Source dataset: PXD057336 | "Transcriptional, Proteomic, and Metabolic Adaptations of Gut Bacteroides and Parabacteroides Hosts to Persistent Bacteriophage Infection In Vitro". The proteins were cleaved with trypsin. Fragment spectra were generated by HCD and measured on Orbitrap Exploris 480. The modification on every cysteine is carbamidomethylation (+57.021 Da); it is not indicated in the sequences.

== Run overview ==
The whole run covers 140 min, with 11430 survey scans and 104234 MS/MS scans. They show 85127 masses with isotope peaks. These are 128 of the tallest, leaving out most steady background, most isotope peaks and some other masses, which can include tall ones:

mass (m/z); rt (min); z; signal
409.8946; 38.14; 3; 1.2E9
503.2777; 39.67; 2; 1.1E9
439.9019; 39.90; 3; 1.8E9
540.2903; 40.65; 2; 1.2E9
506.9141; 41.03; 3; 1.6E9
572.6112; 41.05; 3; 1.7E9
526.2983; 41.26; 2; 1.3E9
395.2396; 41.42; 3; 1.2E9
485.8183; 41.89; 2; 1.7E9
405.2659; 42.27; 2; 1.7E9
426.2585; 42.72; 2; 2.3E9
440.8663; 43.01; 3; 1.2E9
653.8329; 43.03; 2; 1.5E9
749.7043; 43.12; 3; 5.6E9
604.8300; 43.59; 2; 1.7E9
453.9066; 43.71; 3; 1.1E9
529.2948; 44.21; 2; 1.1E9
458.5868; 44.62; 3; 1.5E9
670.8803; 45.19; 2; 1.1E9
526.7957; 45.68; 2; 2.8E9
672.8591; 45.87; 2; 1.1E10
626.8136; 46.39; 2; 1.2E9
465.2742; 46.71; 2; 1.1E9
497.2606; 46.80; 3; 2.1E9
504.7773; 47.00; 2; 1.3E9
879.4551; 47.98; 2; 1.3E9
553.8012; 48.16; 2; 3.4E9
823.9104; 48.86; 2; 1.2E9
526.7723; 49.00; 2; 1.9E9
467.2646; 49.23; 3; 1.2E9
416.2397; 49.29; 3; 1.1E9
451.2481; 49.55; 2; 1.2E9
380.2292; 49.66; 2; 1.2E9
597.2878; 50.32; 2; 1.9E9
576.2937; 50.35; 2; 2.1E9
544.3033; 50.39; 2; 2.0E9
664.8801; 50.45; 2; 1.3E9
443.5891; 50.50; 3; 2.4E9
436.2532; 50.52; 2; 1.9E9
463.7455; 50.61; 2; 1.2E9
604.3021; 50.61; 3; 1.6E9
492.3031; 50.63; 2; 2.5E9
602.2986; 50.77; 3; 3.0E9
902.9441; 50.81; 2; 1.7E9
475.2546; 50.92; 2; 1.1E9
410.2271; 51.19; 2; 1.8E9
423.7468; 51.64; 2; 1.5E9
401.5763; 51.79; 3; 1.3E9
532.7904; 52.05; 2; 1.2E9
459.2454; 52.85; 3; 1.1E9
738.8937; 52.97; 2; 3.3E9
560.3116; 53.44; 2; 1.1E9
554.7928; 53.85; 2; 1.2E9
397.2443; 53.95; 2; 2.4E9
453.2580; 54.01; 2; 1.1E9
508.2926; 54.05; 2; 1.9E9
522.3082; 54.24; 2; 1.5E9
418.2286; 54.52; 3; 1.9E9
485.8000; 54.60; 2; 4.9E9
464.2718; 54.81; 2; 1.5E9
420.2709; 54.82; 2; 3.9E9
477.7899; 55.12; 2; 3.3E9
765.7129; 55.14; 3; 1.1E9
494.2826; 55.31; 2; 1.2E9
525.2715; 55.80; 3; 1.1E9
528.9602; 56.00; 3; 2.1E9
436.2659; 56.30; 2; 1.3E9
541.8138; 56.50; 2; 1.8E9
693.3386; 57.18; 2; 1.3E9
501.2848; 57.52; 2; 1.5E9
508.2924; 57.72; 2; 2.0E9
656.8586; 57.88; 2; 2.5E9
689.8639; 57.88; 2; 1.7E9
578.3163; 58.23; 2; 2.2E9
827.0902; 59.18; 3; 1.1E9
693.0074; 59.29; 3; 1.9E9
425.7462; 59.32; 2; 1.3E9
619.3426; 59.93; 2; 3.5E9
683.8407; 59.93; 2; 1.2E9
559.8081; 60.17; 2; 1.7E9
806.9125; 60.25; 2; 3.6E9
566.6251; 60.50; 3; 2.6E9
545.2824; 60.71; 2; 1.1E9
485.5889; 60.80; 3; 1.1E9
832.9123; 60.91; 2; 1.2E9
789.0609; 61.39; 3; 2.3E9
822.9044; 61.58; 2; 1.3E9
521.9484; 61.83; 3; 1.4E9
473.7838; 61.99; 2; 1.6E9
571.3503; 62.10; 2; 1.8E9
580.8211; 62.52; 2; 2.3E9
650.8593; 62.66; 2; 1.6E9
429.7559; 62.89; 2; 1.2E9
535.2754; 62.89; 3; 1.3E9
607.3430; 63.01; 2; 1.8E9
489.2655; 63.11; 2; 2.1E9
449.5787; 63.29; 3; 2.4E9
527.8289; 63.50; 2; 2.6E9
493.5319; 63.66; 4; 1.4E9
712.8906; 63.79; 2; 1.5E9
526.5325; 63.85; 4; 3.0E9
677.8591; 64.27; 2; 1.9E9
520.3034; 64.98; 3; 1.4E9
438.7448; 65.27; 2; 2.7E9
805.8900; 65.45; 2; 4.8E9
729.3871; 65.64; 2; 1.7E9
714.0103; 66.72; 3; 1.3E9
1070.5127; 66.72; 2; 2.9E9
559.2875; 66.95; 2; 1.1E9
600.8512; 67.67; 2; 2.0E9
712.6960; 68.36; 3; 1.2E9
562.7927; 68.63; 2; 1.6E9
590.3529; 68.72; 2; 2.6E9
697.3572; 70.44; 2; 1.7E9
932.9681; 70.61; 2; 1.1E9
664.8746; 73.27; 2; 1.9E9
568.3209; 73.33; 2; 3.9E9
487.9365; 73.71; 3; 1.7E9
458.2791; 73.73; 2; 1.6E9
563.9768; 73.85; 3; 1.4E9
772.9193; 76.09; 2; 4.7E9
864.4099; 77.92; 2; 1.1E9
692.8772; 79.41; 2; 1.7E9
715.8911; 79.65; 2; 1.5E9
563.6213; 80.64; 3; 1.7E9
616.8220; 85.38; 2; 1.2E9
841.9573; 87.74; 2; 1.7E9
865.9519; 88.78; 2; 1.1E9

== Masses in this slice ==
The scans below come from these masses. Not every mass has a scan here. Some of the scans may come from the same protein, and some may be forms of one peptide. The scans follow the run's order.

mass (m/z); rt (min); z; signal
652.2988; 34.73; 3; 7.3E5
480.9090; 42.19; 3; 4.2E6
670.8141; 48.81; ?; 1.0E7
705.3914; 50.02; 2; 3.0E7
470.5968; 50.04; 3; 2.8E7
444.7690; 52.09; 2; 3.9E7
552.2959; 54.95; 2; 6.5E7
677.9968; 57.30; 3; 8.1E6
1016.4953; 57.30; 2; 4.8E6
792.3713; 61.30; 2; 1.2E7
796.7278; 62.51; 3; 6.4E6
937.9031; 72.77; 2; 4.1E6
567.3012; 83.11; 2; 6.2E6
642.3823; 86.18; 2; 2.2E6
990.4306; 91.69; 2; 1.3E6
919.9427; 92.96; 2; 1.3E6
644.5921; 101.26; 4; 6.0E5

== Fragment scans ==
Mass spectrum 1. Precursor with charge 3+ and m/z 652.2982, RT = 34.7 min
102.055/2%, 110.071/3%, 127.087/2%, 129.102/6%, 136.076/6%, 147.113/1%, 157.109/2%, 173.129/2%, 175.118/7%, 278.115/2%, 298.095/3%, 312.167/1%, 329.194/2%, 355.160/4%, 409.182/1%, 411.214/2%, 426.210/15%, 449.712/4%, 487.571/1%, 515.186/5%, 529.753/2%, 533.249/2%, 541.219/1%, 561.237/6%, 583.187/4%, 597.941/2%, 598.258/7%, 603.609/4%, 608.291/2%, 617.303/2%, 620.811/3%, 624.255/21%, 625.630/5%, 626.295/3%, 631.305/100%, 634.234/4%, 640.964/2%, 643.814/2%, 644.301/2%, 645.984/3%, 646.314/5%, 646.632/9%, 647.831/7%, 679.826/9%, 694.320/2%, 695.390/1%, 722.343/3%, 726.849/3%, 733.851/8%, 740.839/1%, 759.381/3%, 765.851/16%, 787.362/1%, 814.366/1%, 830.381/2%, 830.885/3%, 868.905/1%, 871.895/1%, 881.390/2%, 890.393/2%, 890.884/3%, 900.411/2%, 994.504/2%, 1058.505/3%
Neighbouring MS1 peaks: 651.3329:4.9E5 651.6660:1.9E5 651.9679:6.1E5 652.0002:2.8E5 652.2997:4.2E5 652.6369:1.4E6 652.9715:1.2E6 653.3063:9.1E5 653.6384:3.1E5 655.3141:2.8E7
Assignments: nothing assigned
Suggested sequence: unidentified

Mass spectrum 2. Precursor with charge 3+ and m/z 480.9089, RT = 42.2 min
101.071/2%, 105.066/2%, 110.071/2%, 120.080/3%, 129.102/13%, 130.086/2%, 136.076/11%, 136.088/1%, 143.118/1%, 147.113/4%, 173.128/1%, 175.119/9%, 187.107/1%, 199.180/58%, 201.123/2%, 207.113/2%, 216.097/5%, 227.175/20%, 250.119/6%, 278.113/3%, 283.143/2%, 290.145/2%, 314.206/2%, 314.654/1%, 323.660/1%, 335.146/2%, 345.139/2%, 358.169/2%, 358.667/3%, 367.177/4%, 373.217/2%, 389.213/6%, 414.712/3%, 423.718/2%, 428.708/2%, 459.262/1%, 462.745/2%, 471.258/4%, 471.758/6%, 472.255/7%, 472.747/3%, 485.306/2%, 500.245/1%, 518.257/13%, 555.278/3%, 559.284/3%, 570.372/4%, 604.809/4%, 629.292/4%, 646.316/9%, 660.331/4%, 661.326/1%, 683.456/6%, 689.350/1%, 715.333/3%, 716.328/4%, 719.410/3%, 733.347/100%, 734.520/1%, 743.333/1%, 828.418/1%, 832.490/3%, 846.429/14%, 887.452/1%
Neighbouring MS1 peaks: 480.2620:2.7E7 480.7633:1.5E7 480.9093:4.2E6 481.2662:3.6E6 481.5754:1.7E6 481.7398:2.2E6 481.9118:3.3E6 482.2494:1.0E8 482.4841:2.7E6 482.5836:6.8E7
Assignments: 175.119 y1+ +R; 373.217 y3+ +TP; 559.284 y5+ +GE; 660.331 y6+ +T; 887.452 y8+ +QV; 283.143 a2+; 101.071 Imm-Q; 120.080 Imm-F; 136.076 Imm-Y
Suggested sequence: YFDKQVTGETPR
How sure: fairly confident, 90%
Other possibilities: none

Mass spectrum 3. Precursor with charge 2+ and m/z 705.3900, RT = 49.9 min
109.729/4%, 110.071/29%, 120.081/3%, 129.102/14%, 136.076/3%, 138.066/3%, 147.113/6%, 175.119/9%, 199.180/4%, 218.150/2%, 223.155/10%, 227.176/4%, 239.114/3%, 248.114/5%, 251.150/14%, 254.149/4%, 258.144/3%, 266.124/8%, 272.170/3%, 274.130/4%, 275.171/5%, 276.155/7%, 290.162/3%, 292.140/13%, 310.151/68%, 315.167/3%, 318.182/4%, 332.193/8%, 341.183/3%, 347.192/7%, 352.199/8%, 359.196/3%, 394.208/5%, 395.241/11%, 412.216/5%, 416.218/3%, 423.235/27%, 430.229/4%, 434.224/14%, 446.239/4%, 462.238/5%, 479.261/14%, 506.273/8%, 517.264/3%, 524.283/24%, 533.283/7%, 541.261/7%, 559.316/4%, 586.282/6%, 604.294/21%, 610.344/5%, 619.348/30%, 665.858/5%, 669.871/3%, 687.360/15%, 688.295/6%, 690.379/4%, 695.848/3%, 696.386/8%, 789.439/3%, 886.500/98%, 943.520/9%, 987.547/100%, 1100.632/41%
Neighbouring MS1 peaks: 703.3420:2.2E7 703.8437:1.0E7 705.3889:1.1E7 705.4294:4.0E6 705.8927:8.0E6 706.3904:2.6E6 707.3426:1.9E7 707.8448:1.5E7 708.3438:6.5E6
Assignments: 175.119 y1+ +R; 690.379 y6+; 886.500 y8+ +PV; 987.547 y9+ +T; 1100.632 y10+ +I; 669.871 y12++ +TH; 310.151 b3+ +ATH; 423.235 b4+ +I; 524.283 b5+ +T; 610.344 y11-H2O++; 292.140 b3-H2O+; 506.273 b5-H2O+; 395.241 a4+; 696.386 precursor-H2O++; 223.155 int(HI-CO); 239.114 int(TH); 251.150 int(HI); 352.199 int(THI); 110.071 Imm-H
Suggested sequence: ATHITPVATLTER
How sure: confident, 99%
Other possibilities: none

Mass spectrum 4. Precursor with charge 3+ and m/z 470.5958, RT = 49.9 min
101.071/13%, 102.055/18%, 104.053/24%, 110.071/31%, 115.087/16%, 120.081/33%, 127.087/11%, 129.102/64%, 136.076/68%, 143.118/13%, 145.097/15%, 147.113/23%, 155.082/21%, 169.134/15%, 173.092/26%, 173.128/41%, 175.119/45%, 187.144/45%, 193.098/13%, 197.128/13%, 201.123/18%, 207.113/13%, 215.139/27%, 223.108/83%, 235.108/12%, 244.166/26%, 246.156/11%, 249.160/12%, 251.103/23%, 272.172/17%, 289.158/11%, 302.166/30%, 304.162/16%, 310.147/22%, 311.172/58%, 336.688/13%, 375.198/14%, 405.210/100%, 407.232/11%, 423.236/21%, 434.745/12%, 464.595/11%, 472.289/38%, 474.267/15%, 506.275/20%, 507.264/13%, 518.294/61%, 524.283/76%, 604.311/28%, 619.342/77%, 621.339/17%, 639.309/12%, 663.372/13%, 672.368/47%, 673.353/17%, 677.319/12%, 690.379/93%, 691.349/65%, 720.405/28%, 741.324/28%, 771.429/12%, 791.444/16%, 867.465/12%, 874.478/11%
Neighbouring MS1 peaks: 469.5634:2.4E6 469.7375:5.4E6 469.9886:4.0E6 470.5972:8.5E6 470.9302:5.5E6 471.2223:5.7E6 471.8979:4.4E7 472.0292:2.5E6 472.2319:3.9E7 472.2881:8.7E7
Same neutral mass as scan 3, at another charge and at about the same time. Shared peaks include scan 3's b4+, b5+, y1+ and y6+.
Assignments: 175.119 y1+ +R; 304.162 y2+ +E; 405.210 y3+ +T; 518.294 y4+ +L; 619.342 y5+ +T; 690.379 y6+ +A; 173.092 b2+ +AT; 423.236 b4+ +HI; 524.283 b5+ +T; 621.339 b6+ +P; 311.172 b6++; 720.405 b7+ +V; 791.444 b8+ +A; 672.368 y6-H2O+; 673.353 y6-NH3+; 336.688 y6-H2O++; 434.745 y8-H2O++; 155.082 b2-H2O+; 506.275 b5-H2O+; 302.166 b6-H2O++; 874.478 b9-H2O+; 145.097 a2+; 464.595 precursor-H2O+++; 169.134 int(PV-CO); 187.144 int(IT-CO); 197.128 int(PV); 215.139 int(IT); 102.055 Imm-E; 110.071 Imm-H
Suggested sequence: ATHITPVATLTER
How sure: confident, 99%
Other possibilities: none

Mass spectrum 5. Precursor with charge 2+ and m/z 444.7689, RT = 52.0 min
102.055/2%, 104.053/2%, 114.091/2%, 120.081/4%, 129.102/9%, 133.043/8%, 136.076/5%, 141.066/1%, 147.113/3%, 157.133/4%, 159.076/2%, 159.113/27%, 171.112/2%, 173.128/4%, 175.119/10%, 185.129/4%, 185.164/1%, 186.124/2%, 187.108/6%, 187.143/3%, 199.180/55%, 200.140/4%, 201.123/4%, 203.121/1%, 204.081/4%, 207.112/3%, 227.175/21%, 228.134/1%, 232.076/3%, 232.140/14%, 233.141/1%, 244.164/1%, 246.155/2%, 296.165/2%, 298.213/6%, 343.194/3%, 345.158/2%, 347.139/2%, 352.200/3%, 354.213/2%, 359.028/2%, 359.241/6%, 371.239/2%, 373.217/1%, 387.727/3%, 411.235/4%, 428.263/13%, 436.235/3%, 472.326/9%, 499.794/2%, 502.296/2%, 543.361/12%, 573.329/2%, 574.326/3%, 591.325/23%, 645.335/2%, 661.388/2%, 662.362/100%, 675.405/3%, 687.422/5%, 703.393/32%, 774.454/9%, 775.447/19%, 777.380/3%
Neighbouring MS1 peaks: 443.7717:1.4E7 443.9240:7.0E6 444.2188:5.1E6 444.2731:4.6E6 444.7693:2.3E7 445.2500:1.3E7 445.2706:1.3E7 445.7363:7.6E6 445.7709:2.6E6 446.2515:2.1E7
Assignments: 175.119 y1+ +R; 371.239 y3+ +PV; 428.263 y4+ +G; 591.325 y5+ +Y; 296.165 y5++; 662.362 y6+ +A; 775.447 y7+ +I; 227.175 b2+ +II; 298.213 b3+ +A; 354.213 y3-NH3+; 411.235 y4-NH3+; 645.335 y6-NH3+; 199.180 a2+; 157.133 int(IA-CO); 185.129 int(IA); 136.076 Imm-Y
Suggested sequence: IIAYGPVR
How sure: confident, 99%
Other possibilities: none
Likely co-fragmented peptide: SVCAILAR (2+, m/z 445.25): 187.108 b2+; 246.155 y2+; 347.139 b3+; 359.241 y3+; 472.326 y4+; 543.361 y5+; 703.393 y6+

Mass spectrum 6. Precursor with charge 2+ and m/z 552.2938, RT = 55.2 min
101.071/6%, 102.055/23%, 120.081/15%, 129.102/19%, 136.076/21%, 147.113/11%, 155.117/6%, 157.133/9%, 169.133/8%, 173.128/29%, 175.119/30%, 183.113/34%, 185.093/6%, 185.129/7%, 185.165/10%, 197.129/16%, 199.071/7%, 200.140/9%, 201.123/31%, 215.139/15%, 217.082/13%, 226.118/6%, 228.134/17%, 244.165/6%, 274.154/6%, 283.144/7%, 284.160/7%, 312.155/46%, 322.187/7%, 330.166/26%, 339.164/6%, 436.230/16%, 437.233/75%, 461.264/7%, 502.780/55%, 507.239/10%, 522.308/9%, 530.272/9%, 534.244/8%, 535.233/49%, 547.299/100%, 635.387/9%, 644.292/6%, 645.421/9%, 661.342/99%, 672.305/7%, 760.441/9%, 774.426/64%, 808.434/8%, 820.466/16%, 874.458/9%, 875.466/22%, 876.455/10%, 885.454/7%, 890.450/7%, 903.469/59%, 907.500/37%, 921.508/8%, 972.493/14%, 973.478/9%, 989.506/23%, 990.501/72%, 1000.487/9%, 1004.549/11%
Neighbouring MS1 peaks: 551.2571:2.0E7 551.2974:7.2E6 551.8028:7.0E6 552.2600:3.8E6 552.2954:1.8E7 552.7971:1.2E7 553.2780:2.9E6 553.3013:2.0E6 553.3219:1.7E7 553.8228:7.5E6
Assignments: 175.119 y1+ +R; 322.187 y2+ +F; 547.299 y4+ +PQ; 274.154 y4++; 661.342 y5+ +N; 774.426 y6+ +I; 903.469 y7+ +E; 990.501 y8+ +S; 201.123 b2+ +LS; 330.166 b3+ +E; 530.272 y4-NH3+; 885.454 y7-H2O+; 972.493 y8-H2O+; 973.478 y8-NH3+; 183.113 b2-H2O+; 312.155 b3-H2O+; 173.128 a2+; 199.071 int(SE-H2O); 200.140 int(IN-CO); 217.082 int(SE); 226.118 int(PQ); 228.134 int(IN); 101.071 Imm-Q; 102.055 Imm-E; 120.081 Imm-F
Suggested sequence: LSEINPQFR
How sure: confident, 99%
Other possibilities: none

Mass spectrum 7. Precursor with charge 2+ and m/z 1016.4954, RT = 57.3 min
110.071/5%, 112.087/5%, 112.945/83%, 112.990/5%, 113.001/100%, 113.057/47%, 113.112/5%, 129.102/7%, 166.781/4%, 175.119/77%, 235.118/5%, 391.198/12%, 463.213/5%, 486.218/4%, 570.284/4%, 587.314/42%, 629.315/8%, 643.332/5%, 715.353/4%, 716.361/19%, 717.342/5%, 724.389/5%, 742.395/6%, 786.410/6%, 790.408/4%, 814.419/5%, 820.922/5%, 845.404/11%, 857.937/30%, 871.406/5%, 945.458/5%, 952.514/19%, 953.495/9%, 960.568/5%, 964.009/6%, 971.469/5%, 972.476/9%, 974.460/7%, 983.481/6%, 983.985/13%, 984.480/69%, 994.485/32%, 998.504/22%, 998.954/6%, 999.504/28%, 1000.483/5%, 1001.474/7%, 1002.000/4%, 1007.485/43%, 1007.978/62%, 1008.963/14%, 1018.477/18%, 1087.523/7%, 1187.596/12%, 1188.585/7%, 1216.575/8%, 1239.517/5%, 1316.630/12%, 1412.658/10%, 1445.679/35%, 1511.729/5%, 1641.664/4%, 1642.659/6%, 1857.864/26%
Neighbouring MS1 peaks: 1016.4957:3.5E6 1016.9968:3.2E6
Assignments: 175.119 y1+ +R; 587.314 y5+; 716.361 y6+ +E; 845.404 y7+ +E; 974.460 y8+ +E; 1087.523 y9+ +L; 1216.575 y10+ +E; 715.353 y12++ +GR; 814.419 y14++ +VV; 857.937 y15++ +S; 945.458 b9+; 1187.596 b11+ +LE; 1316.630 b12+ +E; 1445.679 b13+ +E; 1857.864 b17+; 570.284 y5-NH3+; 1412.658 y12-NH3+; 1511.729 y13-NH3+; 486.218 b5-H2O+; 1007.485 precursor-H2O++; 1007.978 precursor-NH3++; 112.087 Imm-R-NH3
Suggested sequence: TSESVVGRELEEEPSIDR
How sure: confident, 99%
Other possibilities: none

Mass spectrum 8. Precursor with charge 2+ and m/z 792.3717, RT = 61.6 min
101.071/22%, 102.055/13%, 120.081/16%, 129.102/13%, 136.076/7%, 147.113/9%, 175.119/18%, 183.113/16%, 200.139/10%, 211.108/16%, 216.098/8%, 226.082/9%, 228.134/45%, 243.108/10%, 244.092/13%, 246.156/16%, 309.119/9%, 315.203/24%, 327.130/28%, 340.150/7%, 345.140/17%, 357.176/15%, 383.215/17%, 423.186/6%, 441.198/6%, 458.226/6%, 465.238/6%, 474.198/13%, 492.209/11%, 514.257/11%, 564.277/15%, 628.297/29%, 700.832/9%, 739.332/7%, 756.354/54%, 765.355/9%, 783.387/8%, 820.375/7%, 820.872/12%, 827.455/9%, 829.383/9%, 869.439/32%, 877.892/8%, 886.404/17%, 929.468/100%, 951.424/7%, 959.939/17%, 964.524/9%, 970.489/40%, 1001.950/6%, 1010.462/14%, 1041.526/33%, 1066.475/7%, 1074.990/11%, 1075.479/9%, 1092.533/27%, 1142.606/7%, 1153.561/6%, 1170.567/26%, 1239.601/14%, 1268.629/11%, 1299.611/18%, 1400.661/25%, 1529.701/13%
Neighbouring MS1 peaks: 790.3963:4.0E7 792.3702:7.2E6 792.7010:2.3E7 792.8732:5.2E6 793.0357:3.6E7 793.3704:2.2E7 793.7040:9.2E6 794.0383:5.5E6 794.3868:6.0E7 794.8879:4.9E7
Assignments: 175.119 y1+ +R; 246.156 y2+ +A; 929.468 y8+; 465.238 y8++; 1092.533 y9+ +Y; 1239.601 y10+ +F; 345.140 b3+ +ESQ; 492.209 b4+ +F; 327.130 b3-H2O+; 474.198 b4-H2O+; 102.055 a1+; 101.071 Imm-Q; 120.081 Imm-F; 136.076 Imm-Y
Suggested sequence: ESQFYPTDEQLAR
How sure: fairly confident, 90%
Other possibilities: none
Likely co-fragmented peptide: LNETFNQETEEATLQNMHAR (3+, m/z 792.70): 228.134 b2+; 357.176 b3+; 383.215 y3+; 458.226 b4+; 514.257 y4+; 628.297 y5+; 756.354 y6+; 869.439 y7+; 970.489 y8+; 1041.526 y9+; 1170.567 y10+; 1299.611 y11+; 1400.661 y12+; 1529.701 y13+

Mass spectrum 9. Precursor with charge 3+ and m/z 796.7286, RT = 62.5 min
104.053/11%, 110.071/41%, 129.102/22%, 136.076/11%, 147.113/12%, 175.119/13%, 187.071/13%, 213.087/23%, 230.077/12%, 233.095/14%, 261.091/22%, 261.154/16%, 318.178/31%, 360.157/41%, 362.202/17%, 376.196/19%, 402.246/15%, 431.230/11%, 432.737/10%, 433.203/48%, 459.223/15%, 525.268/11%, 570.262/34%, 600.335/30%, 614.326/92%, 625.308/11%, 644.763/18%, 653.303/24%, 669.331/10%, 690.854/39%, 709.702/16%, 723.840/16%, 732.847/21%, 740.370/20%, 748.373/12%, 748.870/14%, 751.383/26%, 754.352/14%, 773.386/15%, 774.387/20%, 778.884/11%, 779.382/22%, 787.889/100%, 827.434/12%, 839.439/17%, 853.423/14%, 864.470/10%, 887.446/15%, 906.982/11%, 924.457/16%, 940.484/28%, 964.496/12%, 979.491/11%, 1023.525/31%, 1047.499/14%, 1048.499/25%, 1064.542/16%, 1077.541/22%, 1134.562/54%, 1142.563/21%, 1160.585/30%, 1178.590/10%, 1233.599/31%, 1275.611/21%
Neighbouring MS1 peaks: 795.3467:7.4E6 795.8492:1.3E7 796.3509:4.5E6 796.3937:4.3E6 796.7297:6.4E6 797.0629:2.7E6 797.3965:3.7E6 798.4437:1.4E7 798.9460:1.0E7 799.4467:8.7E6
Assignments: nothing assigned
Suggested sequence: no peptide assigned
Several fragments fit a peptide of similar m/z: MEAQDSKLQTIYDIHPDGAVR (3+, m/z 796.39): 175.119 y1+; 261.091 b2+; 402.246 y4+; 614.326 y6+; 751.383 y7+; 864.470 y8+; 979.491 y9+; 1142.563 y10+

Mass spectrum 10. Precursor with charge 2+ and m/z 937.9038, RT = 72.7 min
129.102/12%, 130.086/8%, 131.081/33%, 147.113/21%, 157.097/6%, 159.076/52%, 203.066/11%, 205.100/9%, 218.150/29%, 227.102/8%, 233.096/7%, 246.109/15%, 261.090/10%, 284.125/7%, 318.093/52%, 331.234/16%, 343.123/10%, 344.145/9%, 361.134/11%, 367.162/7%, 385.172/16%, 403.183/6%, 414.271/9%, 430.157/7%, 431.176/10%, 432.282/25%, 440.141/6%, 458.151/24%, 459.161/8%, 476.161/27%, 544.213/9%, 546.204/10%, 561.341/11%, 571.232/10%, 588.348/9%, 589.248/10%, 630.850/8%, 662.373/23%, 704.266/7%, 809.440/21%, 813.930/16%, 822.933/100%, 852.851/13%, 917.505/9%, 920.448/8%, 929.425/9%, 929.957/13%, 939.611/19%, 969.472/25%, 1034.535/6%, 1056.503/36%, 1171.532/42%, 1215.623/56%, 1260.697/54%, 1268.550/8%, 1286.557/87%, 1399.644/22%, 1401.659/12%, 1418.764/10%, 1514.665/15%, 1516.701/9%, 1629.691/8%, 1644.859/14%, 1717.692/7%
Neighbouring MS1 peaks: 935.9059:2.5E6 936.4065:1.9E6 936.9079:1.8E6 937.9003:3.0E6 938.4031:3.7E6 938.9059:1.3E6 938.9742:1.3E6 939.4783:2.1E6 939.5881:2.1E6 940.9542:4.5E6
Assignments: 147.113 y1+ +K; 218.150 y2+ +A; 331.234 y3+ +L; 432.282 y4+ +T; 662.373 y6+ +TE; 809.440 y7+ +F; 969.472 y8+ +C; 1056.503 y9+ +S; 1171.532 y10+ +D; 1286.557 y11+ +D; 1399.644 y12+ +L; 1514.665 y13+ +D; 1629.691 y14+ +D; 159.076 b2+ +SA; 246.109 b3+ +S; 361.134 b4+ +D; 476.161 b5+ +D; 589.248 b6+ +L; 129.102 y1-H2O+; 130.086 y1-NH3+; 414.271 y4-H2O+; 1268.550 y11-H2O+; 343.123 b4-H2O+; 458.151 b5-H2O+; 571.232 b6-H2O+; 131.081 a2+; 203.066 int(SD); 318.093 int(SDD); 344.145 int(DDL); 431.176 int(SDDL)
Suggested sequence: SASDDLDDSCFTETLAK
How sure: confident, 99%
Other possibilities: none

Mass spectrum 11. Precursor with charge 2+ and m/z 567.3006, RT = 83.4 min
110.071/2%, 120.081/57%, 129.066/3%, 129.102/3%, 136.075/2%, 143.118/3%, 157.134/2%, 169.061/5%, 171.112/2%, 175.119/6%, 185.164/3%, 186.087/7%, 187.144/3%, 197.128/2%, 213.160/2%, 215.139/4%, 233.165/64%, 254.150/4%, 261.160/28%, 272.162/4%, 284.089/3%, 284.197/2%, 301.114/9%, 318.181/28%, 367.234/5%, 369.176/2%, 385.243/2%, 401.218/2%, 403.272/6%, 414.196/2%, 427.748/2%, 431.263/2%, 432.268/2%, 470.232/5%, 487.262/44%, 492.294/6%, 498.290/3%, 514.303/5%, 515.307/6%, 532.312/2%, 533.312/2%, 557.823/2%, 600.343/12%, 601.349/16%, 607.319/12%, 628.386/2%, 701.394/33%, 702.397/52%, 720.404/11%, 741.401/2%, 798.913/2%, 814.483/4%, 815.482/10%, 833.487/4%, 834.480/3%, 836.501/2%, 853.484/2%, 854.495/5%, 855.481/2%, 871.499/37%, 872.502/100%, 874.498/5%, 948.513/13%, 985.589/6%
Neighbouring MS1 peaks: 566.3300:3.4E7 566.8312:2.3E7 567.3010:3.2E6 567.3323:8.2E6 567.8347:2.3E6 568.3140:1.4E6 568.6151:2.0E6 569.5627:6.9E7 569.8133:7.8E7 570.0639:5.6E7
Assignments: 175.119 y1+ +R; 492.294 y4+ +GFI; 607.319 y5+ +D; 720.404 y6+ +I; 833.487 y7+ +L; 948.513 y8+ +D; 186.087 b2+ +GQ; 301.114 b3+ +D; 414.196 b4+ +L; 702.397 y6-H2O+; 815.482 y7-H2O+; 169.061 b2-NH3+; 284.089 b3-NH3+; 120.081 Imm-F
Suggested sequence: GQDLIDGFIR
How sure: confident, 99%
Other possibilities: none
Likely co-fragmented peptide: FLGLTIPTNR (2+, m/z 566.33): 261.160 b2+; 318.181 b3+; 431.263 b4+; 487.262 y4+; 532.312 b5+; 600.343 y5+; 701.394 y6+; 871.499 y8+

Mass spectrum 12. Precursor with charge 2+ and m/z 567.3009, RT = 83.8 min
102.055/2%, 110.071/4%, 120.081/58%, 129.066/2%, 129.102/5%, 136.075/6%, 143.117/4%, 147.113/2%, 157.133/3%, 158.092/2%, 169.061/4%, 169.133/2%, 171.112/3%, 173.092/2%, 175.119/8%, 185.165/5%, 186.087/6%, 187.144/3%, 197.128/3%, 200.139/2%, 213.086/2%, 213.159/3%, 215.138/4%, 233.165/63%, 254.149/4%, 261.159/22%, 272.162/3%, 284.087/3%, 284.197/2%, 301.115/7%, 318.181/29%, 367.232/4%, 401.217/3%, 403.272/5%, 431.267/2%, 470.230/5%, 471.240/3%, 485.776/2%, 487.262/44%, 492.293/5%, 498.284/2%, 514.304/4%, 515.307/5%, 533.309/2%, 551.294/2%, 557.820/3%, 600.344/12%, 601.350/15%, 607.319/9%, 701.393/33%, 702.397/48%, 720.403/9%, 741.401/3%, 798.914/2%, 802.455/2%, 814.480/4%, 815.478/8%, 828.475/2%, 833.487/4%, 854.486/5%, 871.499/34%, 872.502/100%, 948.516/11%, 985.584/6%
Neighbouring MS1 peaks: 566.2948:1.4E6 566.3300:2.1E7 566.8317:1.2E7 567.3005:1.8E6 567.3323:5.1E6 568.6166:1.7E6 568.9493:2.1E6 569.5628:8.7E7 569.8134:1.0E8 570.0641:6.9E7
Same precursor as scan 11 and at about the same time. Recurring here: scan 11's b2+, b3+, y1+, y4+, y5+, y6+, y7+ and y8+.
Assignments: 175.119 y1+ +R; 492.293 y4+ +GFI; 607.319 y5+ +D; 720.403 y6+ +I; 833.487 y7+ +L; 948.516 y8+ +D; 186.087 b2+ +GQ; 301.115 b3+ +D; 702.397 y6-H2O+; 815.478 y7-H2O+; 169.061 b2-NH3+; 284.087 b3-NH3+; 158.092 a2+; 120.081 Imm-F
Suggested sequence: GQDLIDGFIR
How sure: confident, 99%
Other possibilities: none
Likely co-fragmented peptide: FLGLTIPTNR (2+, m/z 566.33): 261.159 b2+; 318.181 b3+; 431.267 b4+; 487.262 y4+; 600.344 y5+; 701.393 y6+; 814.480 y7+; 871.499 y8+

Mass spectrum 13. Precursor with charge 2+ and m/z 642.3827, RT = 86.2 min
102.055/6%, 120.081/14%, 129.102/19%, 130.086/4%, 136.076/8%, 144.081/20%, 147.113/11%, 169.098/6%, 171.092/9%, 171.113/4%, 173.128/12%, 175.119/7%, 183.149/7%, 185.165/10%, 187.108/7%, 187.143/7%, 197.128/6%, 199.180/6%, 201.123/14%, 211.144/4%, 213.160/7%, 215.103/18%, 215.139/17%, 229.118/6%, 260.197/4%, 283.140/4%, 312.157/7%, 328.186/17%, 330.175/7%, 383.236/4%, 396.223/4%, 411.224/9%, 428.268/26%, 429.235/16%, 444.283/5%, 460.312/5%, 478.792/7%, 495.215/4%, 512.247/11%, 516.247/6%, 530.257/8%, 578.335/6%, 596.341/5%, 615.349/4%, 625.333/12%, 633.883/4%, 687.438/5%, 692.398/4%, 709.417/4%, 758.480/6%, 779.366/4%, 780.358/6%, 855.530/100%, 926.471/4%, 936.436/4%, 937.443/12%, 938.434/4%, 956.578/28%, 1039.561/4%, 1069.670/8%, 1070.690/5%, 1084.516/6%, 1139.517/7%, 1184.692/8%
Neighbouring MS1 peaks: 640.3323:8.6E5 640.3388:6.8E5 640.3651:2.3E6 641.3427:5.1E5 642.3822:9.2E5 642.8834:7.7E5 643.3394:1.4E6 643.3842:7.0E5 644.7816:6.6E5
Assignments: 147.113 y1+ +K; 260.197 y2+ +L; 460.312 y4+ +SI; 687.438 y6+ +NL; 758.480 y7+ +A; 855.530 y8+ +P; 428.268 y8++; 956.578 y9+ +T; 478.792 y9++; 1069.670 y10+ +I; 1184.692 y11+ +D; 215.103 b2+ +VD; 328.186 b3+ +I; 429.235 b4+ +T; 129.102 y1-H2O+; 130.086 y1-NH3+; 411.224 b4-H2O+; 187.108 a2+; 169.098 int(PA); 173.128 int(LS-CO); 187.143 int(IT-CO); 197.128 int(IT-H2O); 201.123 int(LS); 215.139 int(IT); 229.118 int(DI); 283.140 int(PAN); 396.223 int(PANL); 596.341 int(PANLSI)
Suggested sequence: VDITPANLSILK
How sure: confident, 99%
Other possibilities: none

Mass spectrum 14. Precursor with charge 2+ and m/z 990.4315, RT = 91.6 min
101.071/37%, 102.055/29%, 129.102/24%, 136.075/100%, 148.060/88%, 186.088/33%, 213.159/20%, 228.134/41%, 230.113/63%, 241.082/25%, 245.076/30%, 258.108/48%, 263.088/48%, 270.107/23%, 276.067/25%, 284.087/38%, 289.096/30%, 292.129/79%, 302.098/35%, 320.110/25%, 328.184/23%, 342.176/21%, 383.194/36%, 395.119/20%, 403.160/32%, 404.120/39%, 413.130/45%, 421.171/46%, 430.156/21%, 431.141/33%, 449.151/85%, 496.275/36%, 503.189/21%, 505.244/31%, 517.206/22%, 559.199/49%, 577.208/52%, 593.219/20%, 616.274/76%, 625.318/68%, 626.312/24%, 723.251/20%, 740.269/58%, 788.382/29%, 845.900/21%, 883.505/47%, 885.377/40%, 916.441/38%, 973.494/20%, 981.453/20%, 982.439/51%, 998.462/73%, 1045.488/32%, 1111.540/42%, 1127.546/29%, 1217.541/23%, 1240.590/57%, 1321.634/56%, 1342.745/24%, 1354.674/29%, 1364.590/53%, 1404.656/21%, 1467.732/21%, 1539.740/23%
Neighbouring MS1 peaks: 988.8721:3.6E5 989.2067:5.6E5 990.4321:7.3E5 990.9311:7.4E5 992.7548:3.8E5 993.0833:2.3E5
Assignments: 148.060 y1+ +E; 263.088 y2+ +D; 320.110 y3+ +G; 449.151 y4+ +E; 577.208 y5+ +Q; 740.269 y6+ +Y; 1364.590 y12+; 213.159 b2+ +VL; 328.184 b3+ +D; 616.274 b5+ +CQ; 885.377 b8+ +PGD; 998.462 b9+ +I; 1111.540 b10+ +L; 1240.590 b11+ +E; 245.076 y2-H2O+; 302.098 y3-H2O+; 431.141 y4-H2O+; 559.199 y5-H2O+; 723.251 y6-NH3+; 230.113 int(QE-CO); 258.108 int(QE); 270.107 int(PGD); 276.067 int(DC); 289.096 int(CQ); 292.129 int(YQ); 383.194 int(PGDI); 403.160 int(EYQ-H2O); 404.120 int(DCQ); 421.171 int(EYQ); 430.156 int(QEGD); 496.275 int(PGDIL); 517.206 int(LDCQ); 625.318 int(PGDILE); 101.071 Imm-Q; 102.055 Imm-E; 136.075 Imm-Y
Suggested sequence: VLDCQPGDILEYQEGDE
How sure: confident, 99%
Other possibilities: none

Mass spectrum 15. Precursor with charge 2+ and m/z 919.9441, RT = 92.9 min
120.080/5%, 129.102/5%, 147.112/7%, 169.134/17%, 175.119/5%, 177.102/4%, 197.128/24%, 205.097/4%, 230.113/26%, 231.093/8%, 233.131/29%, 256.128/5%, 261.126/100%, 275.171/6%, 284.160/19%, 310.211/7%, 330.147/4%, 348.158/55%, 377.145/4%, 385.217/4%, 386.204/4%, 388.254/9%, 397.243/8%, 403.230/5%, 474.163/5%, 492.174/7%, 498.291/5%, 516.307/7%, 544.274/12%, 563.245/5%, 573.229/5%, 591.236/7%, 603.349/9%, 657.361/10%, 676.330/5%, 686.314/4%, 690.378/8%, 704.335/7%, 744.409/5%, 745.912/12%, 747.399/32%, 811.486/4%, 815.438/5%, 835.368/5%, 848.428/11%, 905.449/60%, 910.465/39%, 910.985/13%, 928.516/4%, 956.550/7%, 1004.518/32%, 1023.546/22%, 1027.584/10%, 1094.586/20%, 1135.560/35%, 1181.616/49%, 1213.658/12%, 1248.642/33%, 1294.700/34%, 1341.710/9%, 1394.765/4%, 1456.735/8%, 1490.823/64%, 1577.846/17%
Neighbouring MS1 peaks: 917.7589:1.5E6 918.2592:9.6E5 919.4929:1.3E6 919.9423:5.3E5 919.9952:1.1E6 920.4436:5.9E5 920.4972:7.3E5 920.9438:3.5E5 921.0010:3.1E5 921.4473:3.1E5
Assignments: 147.112 y1+ +K; 388.254 y4+ +GAL; 848.428 y9+; 905.449 y10+ +G; 1004.518 y11+ +V; 1135.560 y12+ +M; 1248.642 y13+ +L; 205.097 b2+ +GF; 377.145 b4+ +GD; 492.174 b5+ +D; 591.236 b6+ +V; 835.368 b8+ +LM; 129.102 y1-H2O+; 474.163 b5-H2O+; 573.229 b6-H2O+; 686.314 b7-H2O+; 177.102 a2+; 563.245 a6+; 120.080 Imm-F
Suggested sequence: GFGDDVLMVGGSCGVGALK
How sure: confident, 99%
Other possibilities: none
Likely co-fragmented peptide: M[Oxidation]LSPVLSALYGSSLQQK (2+, m/z 919.49): 261.126 b2+; 275.171 y2+; 348.158 b3+; 403.230 y3+; 603.349 y5+; 657.361 b6+; 690.378 y6+; 747.399 y7+; 910.465 y8+; 928.516 b9+; 1023.546 y9+; 1094.586 y10+; 1181.616 y11+; 1294.700 y12+; 1490.823 y14+; 1577.846 y15+

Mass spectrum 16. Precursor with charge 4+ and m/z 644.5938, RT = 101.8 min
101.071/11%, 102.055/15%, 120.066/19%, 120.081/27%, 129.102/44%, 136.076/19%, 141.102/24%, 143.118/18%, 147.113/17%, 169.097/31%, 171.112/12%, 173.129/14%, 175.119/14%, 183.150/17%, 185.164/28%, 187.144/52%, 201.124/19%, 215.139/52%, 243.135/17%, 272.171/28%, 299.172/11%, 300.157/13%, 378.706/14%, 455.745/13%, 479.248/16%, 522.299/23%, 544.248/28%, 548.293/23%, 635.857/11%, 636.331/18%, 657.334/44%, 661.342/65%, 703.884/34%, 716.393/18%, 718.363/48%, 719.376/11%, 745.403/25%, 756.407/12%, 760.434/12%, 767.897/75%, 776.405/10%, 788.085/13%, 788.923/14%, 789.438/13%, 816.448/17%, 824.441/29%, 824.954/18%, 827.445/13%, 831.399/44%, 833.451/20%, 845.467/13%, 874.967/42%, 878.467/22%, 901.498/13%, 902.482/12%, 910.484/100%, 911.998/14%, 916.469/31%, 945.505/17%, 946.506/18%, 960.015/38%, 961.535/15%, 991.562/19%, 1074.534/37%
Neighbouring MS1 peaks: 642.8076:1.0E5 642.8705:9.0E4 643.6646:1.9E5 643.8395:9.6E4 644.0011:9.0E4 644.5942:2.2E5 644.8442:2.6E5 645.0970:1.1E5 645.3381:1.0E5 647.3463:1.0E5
Assignments: nothing assigned
Suggested sequence: no confident match

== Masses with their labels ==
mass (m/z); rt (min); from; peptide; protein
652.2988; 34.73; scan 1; no label; -
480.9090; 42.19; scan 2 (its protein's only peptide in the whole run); YFDKQVTGETPR; Glycosyl transferase family 2 (A0A6N2TSD5) (rests on one peptide)
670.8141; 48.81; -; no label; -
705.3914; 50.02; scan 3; ATHITPVATLTER; DUF4861 domain-containing protein (A0A6N2WBT7)
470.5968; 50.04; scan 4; ATHITPVATLTER; DUF4861 domain-containing protein (A0A6N2WBT7)
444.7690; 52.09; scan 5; IIAYGPVR; DUF4861 domain-containing protein (A0A6N2WBT7)
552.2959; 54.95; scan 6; LSEINPQFR; DUF4861 domain-containing protein (A0A6N2WBT7)
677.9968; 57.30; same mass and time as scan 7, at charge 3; TSESVVGRELEEEPSIDR; Tetratricopeptide repeat protein (A0A412PGU3)
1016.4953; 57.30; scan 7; TSESVVGRELEEEPSIDR; Tetratricopeptide repeat protein (A0A412PGU3)
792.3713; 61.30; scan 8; ESQFYPTDEQLAR; DUF4861 domain-containing protein (A0A6N2WBT7)
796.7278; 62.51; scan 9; no label; -
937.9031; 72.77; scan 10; SASDDLDDSCFTETLAK; Tetratricopeptide repeat protein (A0A412PGU3)
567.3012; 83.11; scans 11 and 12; GQDLIDGFIR; Tetratricopeptide repeat protein (A0A412PGU3)
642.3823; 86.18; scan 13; VDITPANLSILK; Transcriptional regulator (A0A412P5B4)
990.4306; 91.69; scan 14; VLDCQPGDILEYQEGDE; Transcriptional regulator (A0A412P5B4)
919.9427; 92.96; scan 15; GFGDDVLMVGGSCGVGALK; DUF4861 domain-containing protein (A0A6N2WBT7)
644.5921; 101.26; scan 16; no label; -

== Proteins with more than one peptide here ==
- Scans 3, 4, 5, 6, 8 and 15: 5 peptides of DUF4861 domain-containing protein (BILFYP9_03310, A0A6N2WBT7, Bacteroides intestinalis). These scans cover residues 49-57, 186-217 and 224-244 of its 411 residues.
- Scans 7, 10, 11 and 12: 3 peptides of Tetratricopeptide repeat protein (DWX27_04320, A0A412PGU3, Bacteroides intestinalis). These scans cover residues 85-102, 159-168 and 237-253 of its 299 residues.
- Scans 13 and 14: 2 peptides of Transcriptional regulator (DWX27_17915, A0A412P5B4, Bacteroides intestinalis). These scans cover residues 24-35 and 53-69 of its 69 residues.